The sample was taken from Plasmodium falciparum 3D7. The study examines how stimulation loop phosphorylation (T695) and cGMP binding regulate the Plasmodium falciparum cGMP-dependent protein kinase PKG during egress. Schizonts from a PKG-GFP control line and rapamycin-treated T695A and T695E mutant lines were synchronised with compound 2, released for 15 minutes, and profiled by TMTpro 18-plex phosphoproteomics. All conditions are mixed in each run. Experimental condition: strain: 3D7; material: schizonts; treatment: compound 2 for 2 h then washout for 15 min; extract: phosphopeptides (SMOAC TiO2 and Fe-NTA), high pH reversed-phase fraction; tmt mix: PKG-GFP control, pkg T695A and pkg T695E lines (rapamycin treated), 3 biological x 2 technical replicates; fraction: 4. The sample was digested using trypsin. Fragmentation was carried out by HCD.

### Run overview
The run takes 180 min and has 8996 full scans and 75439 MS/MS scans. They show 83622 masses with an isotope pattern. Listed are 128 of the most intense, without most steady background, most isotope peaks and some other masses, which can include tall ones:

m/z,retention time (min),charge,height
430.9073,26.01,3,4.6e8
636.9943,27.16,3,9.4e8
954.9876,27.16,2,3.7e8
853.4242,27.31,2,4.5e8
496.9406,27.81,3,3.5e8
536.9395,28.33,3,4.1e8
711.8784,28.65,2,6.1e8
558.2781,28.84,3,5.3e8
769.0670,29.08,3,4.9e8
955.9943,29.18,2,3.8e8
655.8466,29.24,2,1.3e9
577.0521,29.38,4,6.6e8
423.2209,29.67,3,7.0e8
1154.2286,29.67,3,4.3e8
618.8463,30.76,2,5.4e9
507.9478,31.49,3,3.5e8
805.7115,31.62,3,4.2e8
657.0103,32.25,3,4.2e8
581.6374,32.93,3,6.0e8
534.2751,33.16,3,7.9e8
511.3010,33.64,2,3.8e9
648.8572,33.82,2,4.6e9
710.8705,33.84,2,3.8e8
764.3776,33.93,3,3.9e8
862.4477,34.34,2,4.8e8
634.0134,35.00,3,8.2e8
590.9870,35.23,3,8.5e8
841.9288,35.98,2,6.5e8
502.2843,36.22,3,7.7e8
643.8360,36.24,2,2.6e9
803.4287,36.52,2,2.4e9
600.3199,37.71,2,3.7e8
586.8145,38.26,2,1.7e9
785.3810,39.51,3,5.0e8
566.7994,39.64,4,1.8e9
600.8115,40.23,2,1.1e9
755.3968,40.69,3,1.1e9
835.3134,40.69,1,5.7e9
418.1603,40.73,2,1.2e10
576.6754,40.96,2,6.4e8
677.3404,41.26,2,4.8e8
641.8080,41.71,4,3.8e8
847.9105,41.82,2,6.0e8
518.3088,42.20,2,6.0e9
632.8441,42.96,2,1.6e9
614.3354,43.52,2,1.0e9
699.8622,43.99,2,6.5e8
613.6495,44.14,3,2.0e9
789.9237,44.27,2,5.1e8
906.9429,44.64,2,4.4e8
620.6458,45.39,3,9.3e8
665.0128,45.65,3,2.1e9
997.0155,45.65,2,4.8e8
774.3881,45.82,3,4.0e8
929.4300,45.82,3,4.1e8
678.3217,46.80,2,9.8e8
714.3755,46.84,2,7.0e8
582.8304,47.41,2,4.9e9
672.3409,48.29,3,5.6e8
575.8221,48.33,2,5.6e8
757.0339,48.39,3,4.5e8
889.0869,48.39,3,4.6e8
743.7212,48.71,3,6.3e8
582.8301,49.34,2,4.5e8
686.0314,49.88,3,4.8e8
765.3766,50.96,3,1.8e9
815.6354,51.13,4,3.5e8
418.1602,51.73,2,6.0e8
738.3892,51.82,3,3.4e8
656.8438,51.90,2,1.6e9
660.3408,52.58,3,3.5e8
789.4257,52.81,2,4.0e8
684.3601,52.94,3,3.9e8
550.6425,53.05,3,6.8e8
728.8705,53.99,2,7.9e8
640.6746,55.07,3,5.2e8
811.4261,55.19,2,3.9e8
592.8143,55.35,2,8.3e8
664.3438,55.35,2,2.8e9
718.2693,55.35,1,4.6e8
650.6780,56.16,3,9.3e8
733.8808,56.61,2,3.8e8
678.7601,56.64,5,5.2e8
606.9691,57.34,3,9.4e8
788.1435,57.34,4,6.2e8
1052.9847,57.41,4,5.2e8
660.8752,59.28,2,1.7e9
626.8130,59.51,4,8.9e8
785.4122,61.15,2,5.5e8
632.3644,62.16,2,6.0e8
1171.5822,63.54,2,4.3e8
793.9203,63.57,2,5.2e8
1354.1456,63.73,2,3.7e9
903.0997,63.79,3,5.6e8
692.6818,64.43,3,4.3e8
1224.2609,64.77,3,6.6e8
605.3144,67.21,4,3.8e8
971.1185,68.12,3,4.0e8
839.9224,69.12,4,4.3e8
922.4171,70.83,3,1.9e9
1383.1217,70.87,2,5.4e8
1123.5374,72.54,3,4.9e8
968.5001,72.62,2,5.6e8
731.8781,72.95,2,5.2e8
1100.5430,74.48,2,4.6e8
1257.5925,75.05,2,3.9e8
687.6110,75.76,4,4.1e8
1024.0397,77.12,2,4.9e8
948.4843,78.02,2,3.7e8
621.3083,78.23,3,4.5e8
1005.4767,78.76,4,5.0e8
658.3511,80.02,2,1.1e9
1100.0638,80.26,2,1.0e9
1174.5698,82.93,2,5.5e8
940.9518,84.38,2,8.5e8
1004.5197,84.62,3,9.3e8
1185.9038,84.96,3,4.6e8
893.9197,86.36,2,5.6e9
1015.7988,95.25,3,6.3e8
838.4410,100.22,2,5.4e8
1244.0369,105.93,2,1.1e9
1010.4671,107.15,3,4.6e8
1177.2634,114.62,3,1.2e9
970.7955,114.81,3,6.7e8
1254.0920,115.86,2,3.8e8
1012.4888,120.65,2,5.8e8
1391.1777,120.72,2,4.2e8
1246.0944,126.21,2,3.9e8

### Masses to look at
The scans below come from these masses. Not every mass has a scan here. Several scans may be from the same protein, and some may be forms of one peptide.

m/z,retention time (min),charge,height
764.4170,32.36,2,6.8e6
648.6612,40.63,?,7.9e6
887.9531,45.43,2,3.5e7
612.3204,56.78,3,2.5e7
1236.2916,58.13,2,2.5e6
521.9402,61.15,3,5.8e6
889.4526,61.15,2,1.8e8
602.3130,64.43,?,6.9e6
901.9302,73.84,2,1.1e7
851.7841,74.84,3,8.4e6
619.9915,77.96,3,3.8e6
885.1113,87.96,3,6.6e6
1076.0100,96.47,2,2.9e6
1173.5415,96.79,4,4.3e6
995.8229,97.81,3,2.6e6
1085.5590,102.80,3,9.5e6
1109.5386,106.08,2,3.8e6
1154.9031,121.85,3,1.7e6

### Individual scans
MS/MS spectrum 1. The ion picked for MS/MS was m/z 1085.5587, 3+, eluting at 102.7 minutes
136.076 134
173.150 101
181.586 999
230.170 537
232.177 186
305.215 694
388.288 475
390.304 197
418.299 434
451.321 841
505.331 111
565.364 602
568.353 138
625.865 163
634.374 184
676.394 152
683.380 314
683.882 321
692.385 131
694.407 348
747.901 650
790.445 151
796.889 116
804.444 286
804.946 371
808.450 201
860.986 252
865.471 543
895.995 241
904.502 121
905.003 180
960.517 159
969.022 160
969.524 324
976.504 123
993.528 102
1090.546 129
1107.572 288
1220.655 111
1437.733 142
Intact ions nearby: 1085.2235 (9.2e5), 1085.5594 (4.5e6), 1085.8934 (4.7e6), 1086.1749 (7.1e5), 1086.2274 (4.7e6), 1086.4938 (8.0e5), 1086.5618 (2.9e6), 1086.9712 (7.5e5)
Fragment matches: y1 at 451.321, y2 at 565.364, y3 at 694.407, y4 at 808.450, y5 at 865.471, y6 at 993.528, y7 at 1107.572, y8 at 1220.655, b1 at 418.299, b2 at 505.331, b3 at 634.374, b8^2 at 796.889, y3-H2O at 676.394, y4-H2O at 790.445, y6-NH3 at 976.504, y7-NH3 at 1090.546, b5-H3PO4^2 at 568.353, b6-H3PO4^2 at 625.865, b7-H3PO4^2 at 683.380, b8-H3PO4^2 at 747.901, b9-H3PO4^2 at 804.444, b10-H3PO4^2 at 860.986, b11-H3PO4^2 at 904.502, b12-H3PO4^2 at 969.022, a1 at 390.304, tag ion at 305.215, b7-H3PO4^2 M+1 at 683.882, b9-H3PO4^2 M+1 at 804.946, b11-H3PO4^2 M+1 at 905.003, b12-H3PO4^2 M+1 at 969.524
Best match: [TMTpro]-LSEK[TMTpro]S[Phospho]DDEILSEINQGNENK[TMTpro] - 0.99

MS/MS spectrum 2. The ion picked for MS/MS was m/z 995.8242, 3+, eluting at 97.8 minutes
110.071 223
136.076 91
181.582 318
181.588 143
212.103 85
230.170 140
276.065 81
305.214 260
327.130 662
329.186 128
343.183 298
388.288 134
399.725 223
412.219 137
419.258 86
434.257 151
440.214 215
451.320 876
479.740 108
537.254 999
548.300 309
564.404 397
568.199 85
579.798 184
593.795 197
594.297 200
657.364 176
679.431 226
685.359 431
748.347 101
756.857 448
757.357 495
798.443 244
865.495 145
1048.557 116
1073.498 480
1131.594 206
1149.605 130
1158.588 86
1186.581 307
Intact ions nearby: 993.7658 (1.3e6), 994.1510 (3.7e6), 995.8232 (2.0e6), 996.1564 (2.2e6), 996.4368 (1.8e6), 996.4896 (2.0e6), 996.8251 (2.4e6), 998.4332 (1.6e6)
Fragment matches: y1 at 451.320, y2 at 564.404, y3 at 679.431, y5 at 865.495, b1 at 434.257, b2 at 548.300, b3 at 685.359, b3^2 at 343.183, b4 at 798.443, b4^2 at 399.725, b5^2 at 479.740, b6 at 1073.498, b6^2 at 537.254, b7 at 1186.581, b7^2 at 593.795, b10^2 at 756.857, y7-H3PO4 at 1048.557, y8-H3PO4 at 1149.605, b10-NH3^2 at 748.347, a3 at 657.364, a7 at 1158.588, int(PN) at 212.103, int(C[Carbamidomethyl]D) at 276.065, int(PND) at 327.130, int(DLPN) at 440.214, Imm-H at 110.071, tag ion at 305.214, b7^2 M+1 at 594.297, b10^2 M+1 at 757.357
Best match: [TMTpro]-ENHLC[Carbamidomethyl]DLPNDIITS[Phospho]NGEDIK[TMTpro] - 0.90; or [TMTpro]-ENHLC[Carbamidomethyl]DLPNDIIT[Phospho]SNGEDIK[TMTpro] - 0.10
Too few site-determining ions to place the modification firmly.

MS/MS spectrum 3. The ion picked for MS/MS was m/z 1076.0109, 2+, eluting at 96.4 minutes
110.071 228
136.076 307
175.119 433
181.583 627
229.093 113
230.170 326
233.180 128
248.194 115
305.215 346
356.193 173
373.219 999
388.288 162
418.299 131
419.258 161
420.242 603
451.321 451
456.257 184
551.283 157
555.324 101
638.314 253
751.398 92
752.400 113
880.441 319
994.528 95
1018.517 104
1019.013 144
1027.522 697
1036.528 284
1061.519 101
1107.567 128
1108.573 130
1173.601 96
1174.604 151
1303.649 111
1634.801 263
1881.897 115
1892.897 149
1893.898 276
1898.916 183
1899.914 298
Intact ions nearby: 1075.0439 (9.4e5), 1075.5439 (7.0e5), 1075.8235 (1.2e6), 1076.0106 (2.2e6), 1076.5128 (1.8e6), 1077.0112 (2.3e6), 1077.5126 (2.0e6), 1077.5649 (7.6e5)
Fragment matches: y1 at 175.119, y3 at 373.219, b1 at 420.242, b2 at 551.283, b3 at 638.314, b4 at 751.398, b5 at 880.441, b7 at 1107.567, y3-NH3 at 356.193, y4-H3PO4 at 456.257, y5-H3PO4 at 555.324, y10-H3PO4 at 1173.601, Imm-Y at 136.076, tag ion at 305.215, b7 M+1 at 1108.573
Best match: [TMTpro]-DMSLELNYNNVT[Phospho]PTR - 0.99

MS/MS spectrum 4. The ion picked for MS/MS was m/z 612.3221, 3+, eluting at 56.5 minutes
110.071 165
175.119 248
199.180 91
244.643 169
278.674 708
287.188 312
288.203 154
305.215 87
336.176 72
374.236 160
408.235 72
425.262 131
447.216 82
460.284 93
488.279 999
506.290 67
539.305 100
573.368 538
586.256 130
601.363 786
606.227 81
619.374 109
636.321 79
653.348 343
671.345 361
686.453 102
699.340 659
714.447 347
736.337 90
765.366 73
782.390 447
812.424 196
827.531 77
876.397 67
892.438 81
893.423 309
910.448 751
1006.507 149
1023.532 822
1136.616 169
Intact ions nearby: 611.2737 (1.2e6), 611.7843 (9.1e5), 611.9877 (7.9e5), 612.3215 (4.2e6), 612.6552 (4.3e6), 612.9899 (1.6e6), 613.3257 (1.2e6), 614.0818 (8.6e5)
Fragment matches: y1 at 175.119, y2 at 288.203, y3 at 425.262, y4 at 539.305, y5 at 653.348, y6 at 782.390, y7 at 910.448, y8 at 1023.532, y9 at 1136.616, b2 at 586.256, b3 at 699.340, b4 at 812.424, y3-NH3 at 408.235, y5-NH3 at 636.321, y6-NH3 at 765.366, y7-H2O at 892.438, y7-NH3 at 893.423, y7-NH3^2 at 447.216, y8-NH3 at 1006.507, b2-H3PO4 at 488.279, b3-H3PO4 at 601.363, b4-H3PO4 at 714.447, b5-H3PO4 at 827.531, a3 at 671.345, Imm-H at 110.071, tag ion at 305.215
Best match: [TMTpro]-S[Phospho]NIIIQENNHIR - 0.99

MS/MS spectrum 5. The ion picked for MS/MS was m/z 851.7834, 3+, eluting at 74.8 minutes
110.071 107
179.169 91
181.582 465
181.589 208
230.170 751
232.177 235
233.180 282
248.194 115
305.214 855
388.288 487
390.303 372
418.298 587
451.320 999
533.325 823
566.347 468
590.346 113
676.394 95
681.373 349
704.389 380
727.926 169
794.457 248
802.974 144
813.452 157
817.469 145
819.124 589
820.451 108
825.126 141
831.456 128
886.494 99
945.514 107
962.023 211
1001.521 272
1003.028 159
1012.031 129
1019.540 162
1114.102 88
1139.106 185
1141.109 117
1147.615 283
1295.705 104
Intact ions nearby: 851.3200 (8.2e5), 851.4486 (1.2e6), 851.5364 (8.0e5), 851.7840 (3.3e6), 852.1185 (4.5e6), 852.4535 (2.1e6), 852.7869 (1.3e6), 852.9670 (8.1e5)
Fragment matches: y1 at 451.320, y2 at 566.347, y3 at 681.373, y4 at 794.457, y7^2 at 727.926, b1 at 418.298, b2 at 533.325, b3 at 590.346, b4 at 704.389, b5 at 817.469, y12-H3PO4^2 at 962.023, y13-H3PO4^2 at 1019.540, b6-H3PO4 at 886.494, b7-H3PO4 at 1001.521, b10-H3PO4^2 at 831.456, b12-H3PO4^2 at 945.514, b13-H3PO4^2 at 1003.028, a1 at 390.303, a4 at 676.394, precursor-H3PO4^3 at 819.124, tag ion at 305.214
Best match: [TMTpro]-IDGNIS[Phospho]DNNK[TMTpro]IDDK[TMTpro] - 0.99

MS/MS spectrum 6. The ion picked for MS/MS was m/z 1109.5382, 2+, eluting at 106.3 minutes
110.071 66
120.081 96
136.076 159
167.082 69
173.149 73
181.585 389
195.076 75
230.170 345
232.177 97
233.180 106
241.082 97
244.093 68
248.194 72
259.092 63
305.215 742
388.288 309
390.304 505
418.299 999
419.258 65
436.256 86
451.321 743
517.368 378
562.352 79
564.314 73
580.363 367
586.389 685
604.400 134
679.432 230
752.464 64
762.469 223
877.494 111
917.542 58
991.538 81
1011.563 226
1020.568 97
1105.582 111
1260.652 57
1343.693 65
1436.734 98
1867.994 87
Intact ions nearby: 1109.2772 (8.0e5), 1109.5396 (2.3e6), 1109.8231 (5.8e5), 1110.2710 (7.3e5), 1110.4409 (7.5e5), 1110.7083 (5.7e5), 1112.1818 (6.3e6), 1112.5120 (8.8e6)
Fragment matches: y1 at 451.321, y2 at 580.363, y3 at 679.432, b1 at 418.299, b2 at 517.368, y2-H2O at 562.352, y4-H3PO4 at 762.469, y5-H3PO4 at 877.494, y6-H3PO4 at 991.538, y7-H3PO4 at 1105.582, y10-H3PO4 at 1436.734, b3-H3PO4 at 586.389, b6-H3PO4 at 917.542, b9-H3PO4 at 1260.652, a1 at 390.304, Imm-F at 120.081, tag ion at 305.215
Best match: [TMTpro]-IVS[Phospho]PSFNNDT[Phospho]VEK[TMTpro] - 0.60; or [TMTpro]-IVSPS[Phospho]FNNDT[Phospho]VEK[TMTpro] - 0.35
Too few site-determining ions to place the modification firmly.

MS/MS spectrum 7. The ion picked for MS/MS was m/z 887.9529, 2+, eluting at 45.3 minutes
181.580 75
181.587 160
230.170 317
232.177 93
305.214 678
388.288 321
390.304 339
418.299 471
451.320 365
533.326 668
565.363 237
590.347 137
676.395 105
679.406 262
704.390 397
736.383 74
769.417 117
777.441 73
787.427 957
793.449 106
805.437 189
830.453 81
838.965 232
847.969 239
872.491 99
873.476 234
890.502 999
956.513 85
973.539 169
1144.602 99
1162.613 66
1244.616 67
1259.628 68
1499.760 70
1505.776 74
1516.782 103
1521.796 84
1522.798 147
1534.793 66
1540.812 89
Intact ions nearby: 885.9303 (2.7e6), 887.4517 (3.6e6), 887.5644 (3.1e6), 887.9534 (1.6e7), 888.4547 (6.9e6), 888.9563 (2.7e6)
Fragment matches: y1 at 451.320, y2 at 565.363, y3 at 679.406, y4 at 793.449, y5 at 890.502, b1 at 418.299, b2 at 533.326, b3 at 590.347, b4 at 704.390, y5-NH3 at 873.476, y6-H3PO4 at 973.539, y8-H3PO4 at 1144.602, y9-H3PO4 at 1259.628, b5-H3PO4 at 787.427, a1 at 390.304, a4 at 676.395, precursor-H3PO4^2 at 838.965, tag ion at 305.214
Best match: [TMTpro]-IDGNT[Phospho]PNNNK[TMTpro] - 0.99

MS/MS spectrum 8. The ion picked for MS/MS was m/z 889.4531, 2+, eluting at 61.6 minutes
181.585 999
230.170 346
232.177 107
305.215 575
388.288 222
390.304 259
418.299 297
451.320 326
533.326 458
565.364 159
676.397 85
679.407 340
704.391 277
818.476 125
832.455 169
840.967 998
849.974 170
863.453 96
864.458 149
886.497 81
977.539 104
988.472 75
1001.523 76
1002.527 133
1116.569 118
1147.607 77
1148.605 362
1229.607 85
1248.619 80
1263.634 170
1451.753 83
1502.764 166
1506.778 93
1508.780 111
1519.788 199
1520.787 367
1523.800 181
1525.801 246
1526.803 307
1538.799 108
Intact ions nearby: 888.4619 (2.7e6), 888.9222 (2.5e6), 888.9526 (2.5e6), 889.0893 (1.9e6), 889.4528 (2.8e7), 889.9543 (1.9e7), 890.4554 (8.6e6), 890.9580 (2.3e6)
Relative to scan 5, this peptide measures about 775.44 Da lighter. The peaks in common include scan 5's b1, b2, b4 and y1.
Fragment matches: y1 at 451.320, y2 at 565.364, y3 at 679.407, b1 at 418.299, b2 at 533.326, b4 at 704.391, y5-H3PO4 at 863.453, y8-H3PO4 at 1147.607, b6-H3PO4 at 886.497, b7-H3PO4 at 1001.523, b9-H3PO4 at 1229.607, a1 at 390.304, a4 at 676.397, tag ion at 305.215
Best match: [TMTpro]-IDGNIS[Phospho]DNNK[TMTpro] - 0.99

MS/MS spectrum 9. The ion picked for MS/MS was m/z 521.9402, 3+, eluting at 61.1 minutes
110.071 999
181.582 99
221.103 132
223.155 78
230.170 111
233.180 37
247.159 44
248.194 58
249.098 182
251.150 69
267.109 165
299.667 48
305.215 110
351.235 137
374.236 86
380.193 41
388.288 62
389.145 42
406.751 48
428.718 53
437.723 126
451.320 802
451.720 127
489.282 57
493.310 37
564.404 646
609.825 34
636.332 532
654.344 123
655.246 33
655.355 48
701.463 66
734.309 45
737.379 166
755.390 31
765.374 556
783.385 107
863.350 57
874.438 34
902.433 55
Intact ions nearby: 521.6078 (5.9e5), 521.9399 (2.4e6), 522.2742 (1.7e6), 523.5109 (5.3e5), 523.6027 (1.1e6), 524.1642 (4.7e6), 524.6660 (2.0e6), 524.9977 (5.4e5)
Fragment matches: y1 at 451.320, y2 at 564.404, y3 at 701.463, y3^2 at 351.235, b3 at 734.309, b4 at 863.350, y4-H2O^2 at 406.751, b3-H3PO4 at 636.332, b4-H3PO4 at 765.374, b5-H3PO4 at 902.433, b5-H3PO4^2 at 451.720, precursor-H3PO4^3 at 489.282, int(HL-CO) at 223.155, int(EH-H2O) at 249.098, int(HL) at 251.150, int(EH) at 267.109, int(EHL) at 380.193, Imm-H at 110.071, tag ion at 305.215
Best match: [TMTpro]-S[Phospho]FDEHLK[TMTpro] - 0.99

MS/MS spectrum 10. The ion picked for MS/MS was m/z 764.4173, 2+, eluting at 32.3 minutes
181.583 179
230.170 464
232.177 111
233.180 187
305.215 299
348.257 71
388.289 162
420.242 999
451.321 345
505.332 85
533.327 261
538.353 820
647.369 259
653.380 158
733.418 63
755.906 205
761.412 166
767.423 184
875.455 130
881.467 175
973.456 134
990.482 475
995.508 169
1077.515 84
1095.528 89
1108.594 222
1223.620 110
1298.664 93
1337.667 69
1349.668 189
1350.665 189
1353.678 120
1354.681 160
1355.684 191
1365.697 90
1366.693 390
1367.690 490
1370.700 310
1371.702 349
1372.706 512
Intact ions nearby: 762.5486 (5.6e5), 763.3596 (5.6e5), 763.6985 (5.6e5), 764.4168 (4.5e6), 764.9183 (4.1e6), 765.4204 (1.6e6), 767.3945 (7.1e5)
Fragment matches: y1 at 451.321, y2 at 538.353, y3 at 653.380, y4 at 767.423, y5 at 881.467, y6 at 995.508, y7 at 1108.594, b1 at 420.242, b2 at 533.327, b3 at 647.369, b4 at 761.412, b5 at 875.455, b6 at 990.482, b7 at 1077.515, b6-NH3 at 973.456, a2 at 505.332, a4 at 733.418, precursor-NH3^2 at 755.906, tag ion at 305.215
Best match: [TMTpro]-DLNNNDSK[TMTpro] - 0.99

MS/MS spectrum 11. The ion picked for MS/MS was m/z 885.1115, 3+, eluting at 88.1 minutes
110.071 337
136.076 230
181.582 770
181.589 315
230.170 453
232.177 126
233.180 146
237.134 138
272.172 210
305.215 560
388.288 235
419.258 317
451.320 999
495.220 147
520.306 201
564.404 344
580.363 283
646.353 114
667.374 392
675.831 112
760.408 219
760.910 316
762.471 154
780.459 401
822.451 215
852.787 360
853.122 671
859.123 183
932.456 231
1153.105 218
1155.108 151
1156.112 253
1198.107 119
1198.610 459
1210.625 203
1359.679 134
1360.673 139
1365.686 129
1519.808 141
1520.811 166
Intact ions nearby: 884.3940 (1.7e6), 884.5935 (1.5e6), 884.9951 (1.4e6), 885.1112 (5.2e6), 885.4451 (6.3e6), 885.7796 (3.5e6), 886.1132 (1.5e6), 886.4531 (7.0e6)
Fragment matches: y1 at 451.320, y2 at 580.363, b1 at 419.258, b2 at 520.306, b3 at 667.374, b4 at 780.459, b8^2 at 646.353, b10 at 1519.808, b10^2 at 760.408, y4-H3PO4 at 762.471, tag ion at 305.215, b10^2 M+1 at 760.910, b10 M+1 at 1520.811
Best match: [TMTpro]-NTFLPREEIDNC[Carbamidomethyl]S[Phospho]IEK[TMTpro] - 0.99

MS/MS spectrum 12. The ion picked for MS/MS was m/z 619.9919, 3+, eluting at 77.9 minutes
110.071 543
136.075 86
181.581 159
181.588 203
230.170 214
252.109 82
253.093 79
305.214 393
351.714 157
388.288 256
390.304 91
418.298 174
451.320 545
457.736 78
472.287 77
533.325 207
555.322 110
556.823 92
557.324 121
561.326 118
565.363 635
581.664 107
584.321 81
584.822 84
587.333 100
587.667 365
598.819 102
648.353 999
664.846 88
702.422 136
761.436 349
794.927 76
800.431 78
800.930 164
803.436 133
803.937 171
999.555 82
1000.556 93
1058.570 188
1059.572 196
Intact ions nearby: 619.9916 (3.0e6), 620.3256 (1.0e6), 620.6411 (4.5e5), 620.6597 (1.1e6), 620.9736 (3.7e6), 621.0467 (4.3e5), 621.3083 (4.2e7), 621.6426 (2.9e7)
Fragment matches: y1 at 451.320, y2 at 565.363, y3 at 702.422, y3^2 at 351.714, b1 at 418.298, b2 at 533.325, b3 at 648.353, b4 at 761.436, y6-H3PO4 at 999.555, y7-H3PO4^2 at 556.823, b7-H3PO4 at 1058.570, a1 at 390.304, precursor-H3PO4^3 at 587.333, int(HN) at 252.109, int(DH) at 253.093, Imm-H at 110.071, tag ion at 305.214, y7-H3PO4^2 M+1 at 557.324, y6-H3PO4 M+1 at 1000.556, b7-H3PO4 M+1 at 1059.572
Best match: [TMTpro]-IDDIIS[Phospho]DHNK[TMTpro] - 0.99

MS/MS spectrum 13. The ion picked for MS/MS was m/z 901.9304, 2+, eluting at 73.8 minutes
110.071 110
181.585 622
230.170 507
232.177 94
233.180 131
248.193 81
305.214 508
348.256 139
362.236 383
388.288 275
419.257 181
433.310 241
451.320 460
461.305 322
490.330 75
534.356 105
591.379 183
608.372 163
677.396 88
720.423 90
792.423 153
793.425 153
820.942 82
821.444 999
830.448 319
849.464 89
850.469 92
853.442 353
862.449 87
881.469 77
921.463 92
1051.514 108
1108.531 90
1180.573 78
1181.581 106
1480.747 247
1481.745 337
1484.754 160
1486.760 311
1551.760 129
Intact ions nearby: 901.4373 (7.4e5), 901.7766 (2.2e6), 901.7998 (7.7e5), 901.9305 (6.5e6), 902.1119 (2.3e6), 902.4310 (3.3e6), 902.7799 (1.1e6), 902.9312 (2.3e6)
Fragment matches: y1 at 451.320, b1 at 362.236, b2 at 461.305, b3 at 608.372, y2-CH4SO at 534.356, y3-CH4SO at 591.379, y4-CH4SO at 720.423, y5-CH4SO at 849.464, b4-H3PO4 at 677.396, b5-H3PO4 at 792.423, b6-H3PO4 at 921.463, a2 at 433.310, tag ion at 305.214, b5-H3PO4 M+1 at 793.425, y5-CH4SO M+1 at 850.469
Best match: [TMTpro]-GVFS[Phospho]DEEGM[Oxidation]K[TMTpro] - 0.99

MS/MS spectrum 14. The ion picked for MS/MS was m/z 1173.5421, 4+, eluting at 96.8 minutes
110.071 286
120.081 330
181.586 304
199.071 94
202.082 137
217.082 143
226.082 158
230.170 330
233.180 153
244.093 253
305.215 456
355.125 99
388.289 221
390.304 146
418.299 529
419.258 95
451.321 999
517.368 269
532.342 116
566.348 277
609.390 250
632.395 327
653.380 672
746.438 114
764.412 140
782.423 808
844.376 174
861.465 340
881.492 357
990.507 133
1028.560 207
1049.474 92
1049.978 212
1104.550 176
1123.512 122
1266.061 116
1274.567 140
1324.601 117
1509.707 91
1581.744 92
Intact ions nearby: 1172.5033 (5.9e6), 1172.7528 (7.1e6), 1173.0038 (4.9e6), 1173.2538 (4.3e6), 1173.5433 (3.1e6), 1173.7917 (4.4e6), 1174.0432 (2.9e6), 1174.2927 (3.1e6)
Fragment matches: y1 at 451.321, y2 at 566.348, y3 at 653.380, y4 at 782.423, y5 at 881.492, y6 at 1028.560, b1 at 418.299, b2 at 517.368, b3 at 632.395, b4 at 746.438, b5 at 861.465, b6 at 990.507, b8 at 1104.550, b11 at 1509.707, b16^2 at 1049.474, b20^2 at 1274.567, y4-H2O at 764.412, b20-NH3^2 at 1266.061, a1 at 390.304, int(SE-H2O) at 199.071, int(SN) at 202.082, int(SE) at 217.082, int(EN-H2O) at 226.082, int(EN) at 244.093, Imm-H at 110.071, Imm-F at 120.081, tag ion at 305.215, b16^2 M+1 at 1049.978
Best match: [TMTpro]-LVDNDEGGFEEAHHENFSSEVSNSELNENEFVESDK[TMTpro] - 0.90

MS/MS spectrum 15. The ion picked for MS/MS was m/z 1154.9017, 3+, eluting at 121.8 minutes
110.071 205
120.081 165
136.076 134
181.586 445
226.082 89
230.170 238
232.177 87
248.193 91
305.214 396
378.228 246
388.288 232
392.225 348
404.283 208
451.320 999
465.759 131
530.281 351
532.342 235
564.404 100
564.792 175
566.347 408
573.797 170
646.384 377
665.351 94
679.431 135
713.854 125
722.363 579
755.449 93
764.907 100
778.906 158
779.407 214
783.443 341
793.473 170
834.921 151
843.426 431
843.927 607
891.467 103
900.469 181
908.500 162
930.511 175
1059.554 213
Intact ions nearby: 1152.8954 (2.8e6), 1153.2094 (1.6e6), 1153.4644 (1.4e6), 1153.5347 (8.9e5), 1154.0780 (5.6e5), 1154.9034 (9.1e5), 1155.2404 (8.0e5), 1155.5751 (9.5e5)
Fragment matches: y1 at 451.320, y2 at 566.347, y3 at 679.431, y4 at 793.473, y5 at 908.500, b1 at 404.283, b2 at 532.342, b3 at 646.384, b4 at 783.443, b4^2 at 392.225, b5 at 930.511, b5^2 at 465.759, b6 at 1059.554, b6^2 at 530.281, b7^2 at 573.797, y5-NH3 at 891.467, b7-H2O^2 at 564.792, b10-H3PO4^2 at 722.363, b11-H3PO4^2 at 778.906, b12-H3PO4^2 at 843.426, a4 at 755.449, Imm-H at 110.071, Imm-F at 120.081, tag ion at 305.214, b11-H3PO4^2 M+1 at 779.407, b12-H3PO4^2 M+1 at 843.927
Best match: [TMTpro]-VQNHFESLS[Phospho]DLELLENSSQDNLDK[TMTpro] - 0.60; or [TMTpro]-VQNHFES[Phospho]LSDLELLENSSQDNLDK[TMTpro] - 0.35
Too few site-determining ions to place the modification firmly.

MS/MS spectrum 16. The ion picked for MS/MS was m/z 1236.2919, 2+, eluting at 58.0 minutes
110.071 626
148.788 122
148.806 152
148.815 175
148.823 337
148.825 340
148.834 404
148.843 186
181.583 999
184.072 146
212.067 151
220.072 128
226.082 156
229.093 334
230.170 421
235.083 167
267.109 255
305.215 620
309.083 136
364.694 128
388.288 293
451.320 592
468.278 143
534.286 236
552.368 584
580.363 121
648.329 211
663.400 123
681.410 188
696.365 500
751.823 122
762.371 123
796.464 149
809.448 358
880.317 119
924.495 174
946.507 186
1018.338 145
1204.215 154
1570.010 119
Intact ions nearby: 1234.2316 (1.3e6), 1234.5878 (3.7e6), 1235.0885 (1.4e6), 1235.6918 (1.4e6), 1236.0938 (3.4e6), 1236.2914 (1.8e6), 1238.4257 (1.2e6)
Fragment matches: -
Best match: unknown

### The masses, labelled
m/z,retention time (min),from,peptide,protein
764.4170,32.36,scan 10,[TMTpro]-DLNNNDSK[TMTpro],Glutamate-rich protein GLURP (Q8IJ56)
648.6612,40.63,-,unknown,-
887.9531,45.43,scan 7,[TMTpro]-IDGNT[Phospho]PNNNK[TMTpro],"Histone-lysine N-methyltransferase, H3 lysine-4 specific (Q8I5K3)"
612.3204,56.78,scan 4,[TMTpro]-S[Phospho]NIIIQENNHIR,"Histone-lysine N-methyltransferase, H3 lysine-4 specific (Q8I5K3)"
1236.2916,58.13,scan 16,unknown,-
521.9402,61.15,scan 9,[TMTpro]-S[Phospho]FDEHLK[TMTpro],Glutamate-rich protein GLURP (Q8IJ56)
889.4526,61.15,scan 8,[TMTpro]-IDGNIS[Phospho]DNNK[TMTpro],"Histone-lysine N-methyltransferase, H3 lysine-4 specific (Q8I5K3)"
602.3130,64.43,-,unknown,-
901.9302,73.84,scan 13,[TMTpro]-GVFS[Phospho]DEEGM[Oxidation]K[TMTpro],"Histone-lysine N-methyltransferase, H3 lysine-4 specific (Q8I5K3)"
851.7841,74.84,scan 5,[TMTpro]-IDGNIS[Phospho]DNNK[TMTpro]IDDK[TMTpro],"Histone-lysine N-methyltransferase, H3 lysine-4 specific (Q8I5K3)"
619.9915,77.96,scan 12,[TMTpro]-IDDIIS[Phospho]DHNK[TMTpro],"Histone-lysine N-methyltransferase, H3 lysine-4 specific (Q8I5K3)"
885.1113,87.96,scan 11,[TMTpro]-NTFLPREEIDNC[Carbamidomethyl]S[Phospho]IEK[TMTpro],"Histone-lysine N-methyltransferase, H3 lysine-4 specific (Q8I5K3)"
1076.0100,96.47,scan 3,[TMTpro]-DMSLELNYNNVT[Phospho]PTR,"Histone-lysine N-methyltransferase, H3 lysine-4 specific (Q8I5K3)"
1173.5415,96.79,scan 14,[TMTpro]-LVDNDEGGFEEAHHENFSSEVSNSELNENEFVESDK[TMTpro],Glutamate-rich protein GLURP (Q8IJ56)
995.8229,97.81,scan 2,[TMTpro]-ENHLC[Carbamidomethyl]DLPNDIITS[Phospho]NGEDIK[TMTpro] (site uncertain),"Histone-lysine N-methyltransferase, H3 lysine-4 specific (Q8I5K3)"
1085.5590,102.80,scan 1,[TMTpro]-LSEK[TMTpro]S[Phospho]DDEILSEINQGNENK[TMTpro],"Histone-lysine N-methyltransferase, H3 lysine-4 specific (Q8I5K3)"
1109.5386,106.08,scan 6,[TMTpro]-IVS[Phospho]PSFNNDT[Phospho]VEK[TMTpro] (site uncertain),"Histone-lysine N-methyltransferase, H3 lysine-4 specific (Q8I5K3)"
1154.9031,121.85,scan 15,[TMTpro]-VQNHFESLS[Phospho]DLELLENSSQDNLDK[TMTpro] (site uncertain),Glutamate-rich protein GLURP (Q8IJ56)

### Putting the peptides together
- Scans 1, 2, 3, 4, 5, 6, 7, 8, 11, 12 and 13: 11 peptides of Histone-lysine N-methyltransferase, H3 lysine-4 specific (PF3D7_1221000, Q8I5K3). These scans cover residues 22-41, 436-445, 492-505, 522-541, 667-686, 1881-1895, 1917-1941 and 2000-2015 of its 2329 residues.
- Scans 9, 10, 14 and 15: 4 peptides of Glutamate-rich protein GLURP (PF3D7_1035300, Q8IJ56). These scans cover residues 124-131, 147-170, 255-261 and 530-565 of its 1233 residues.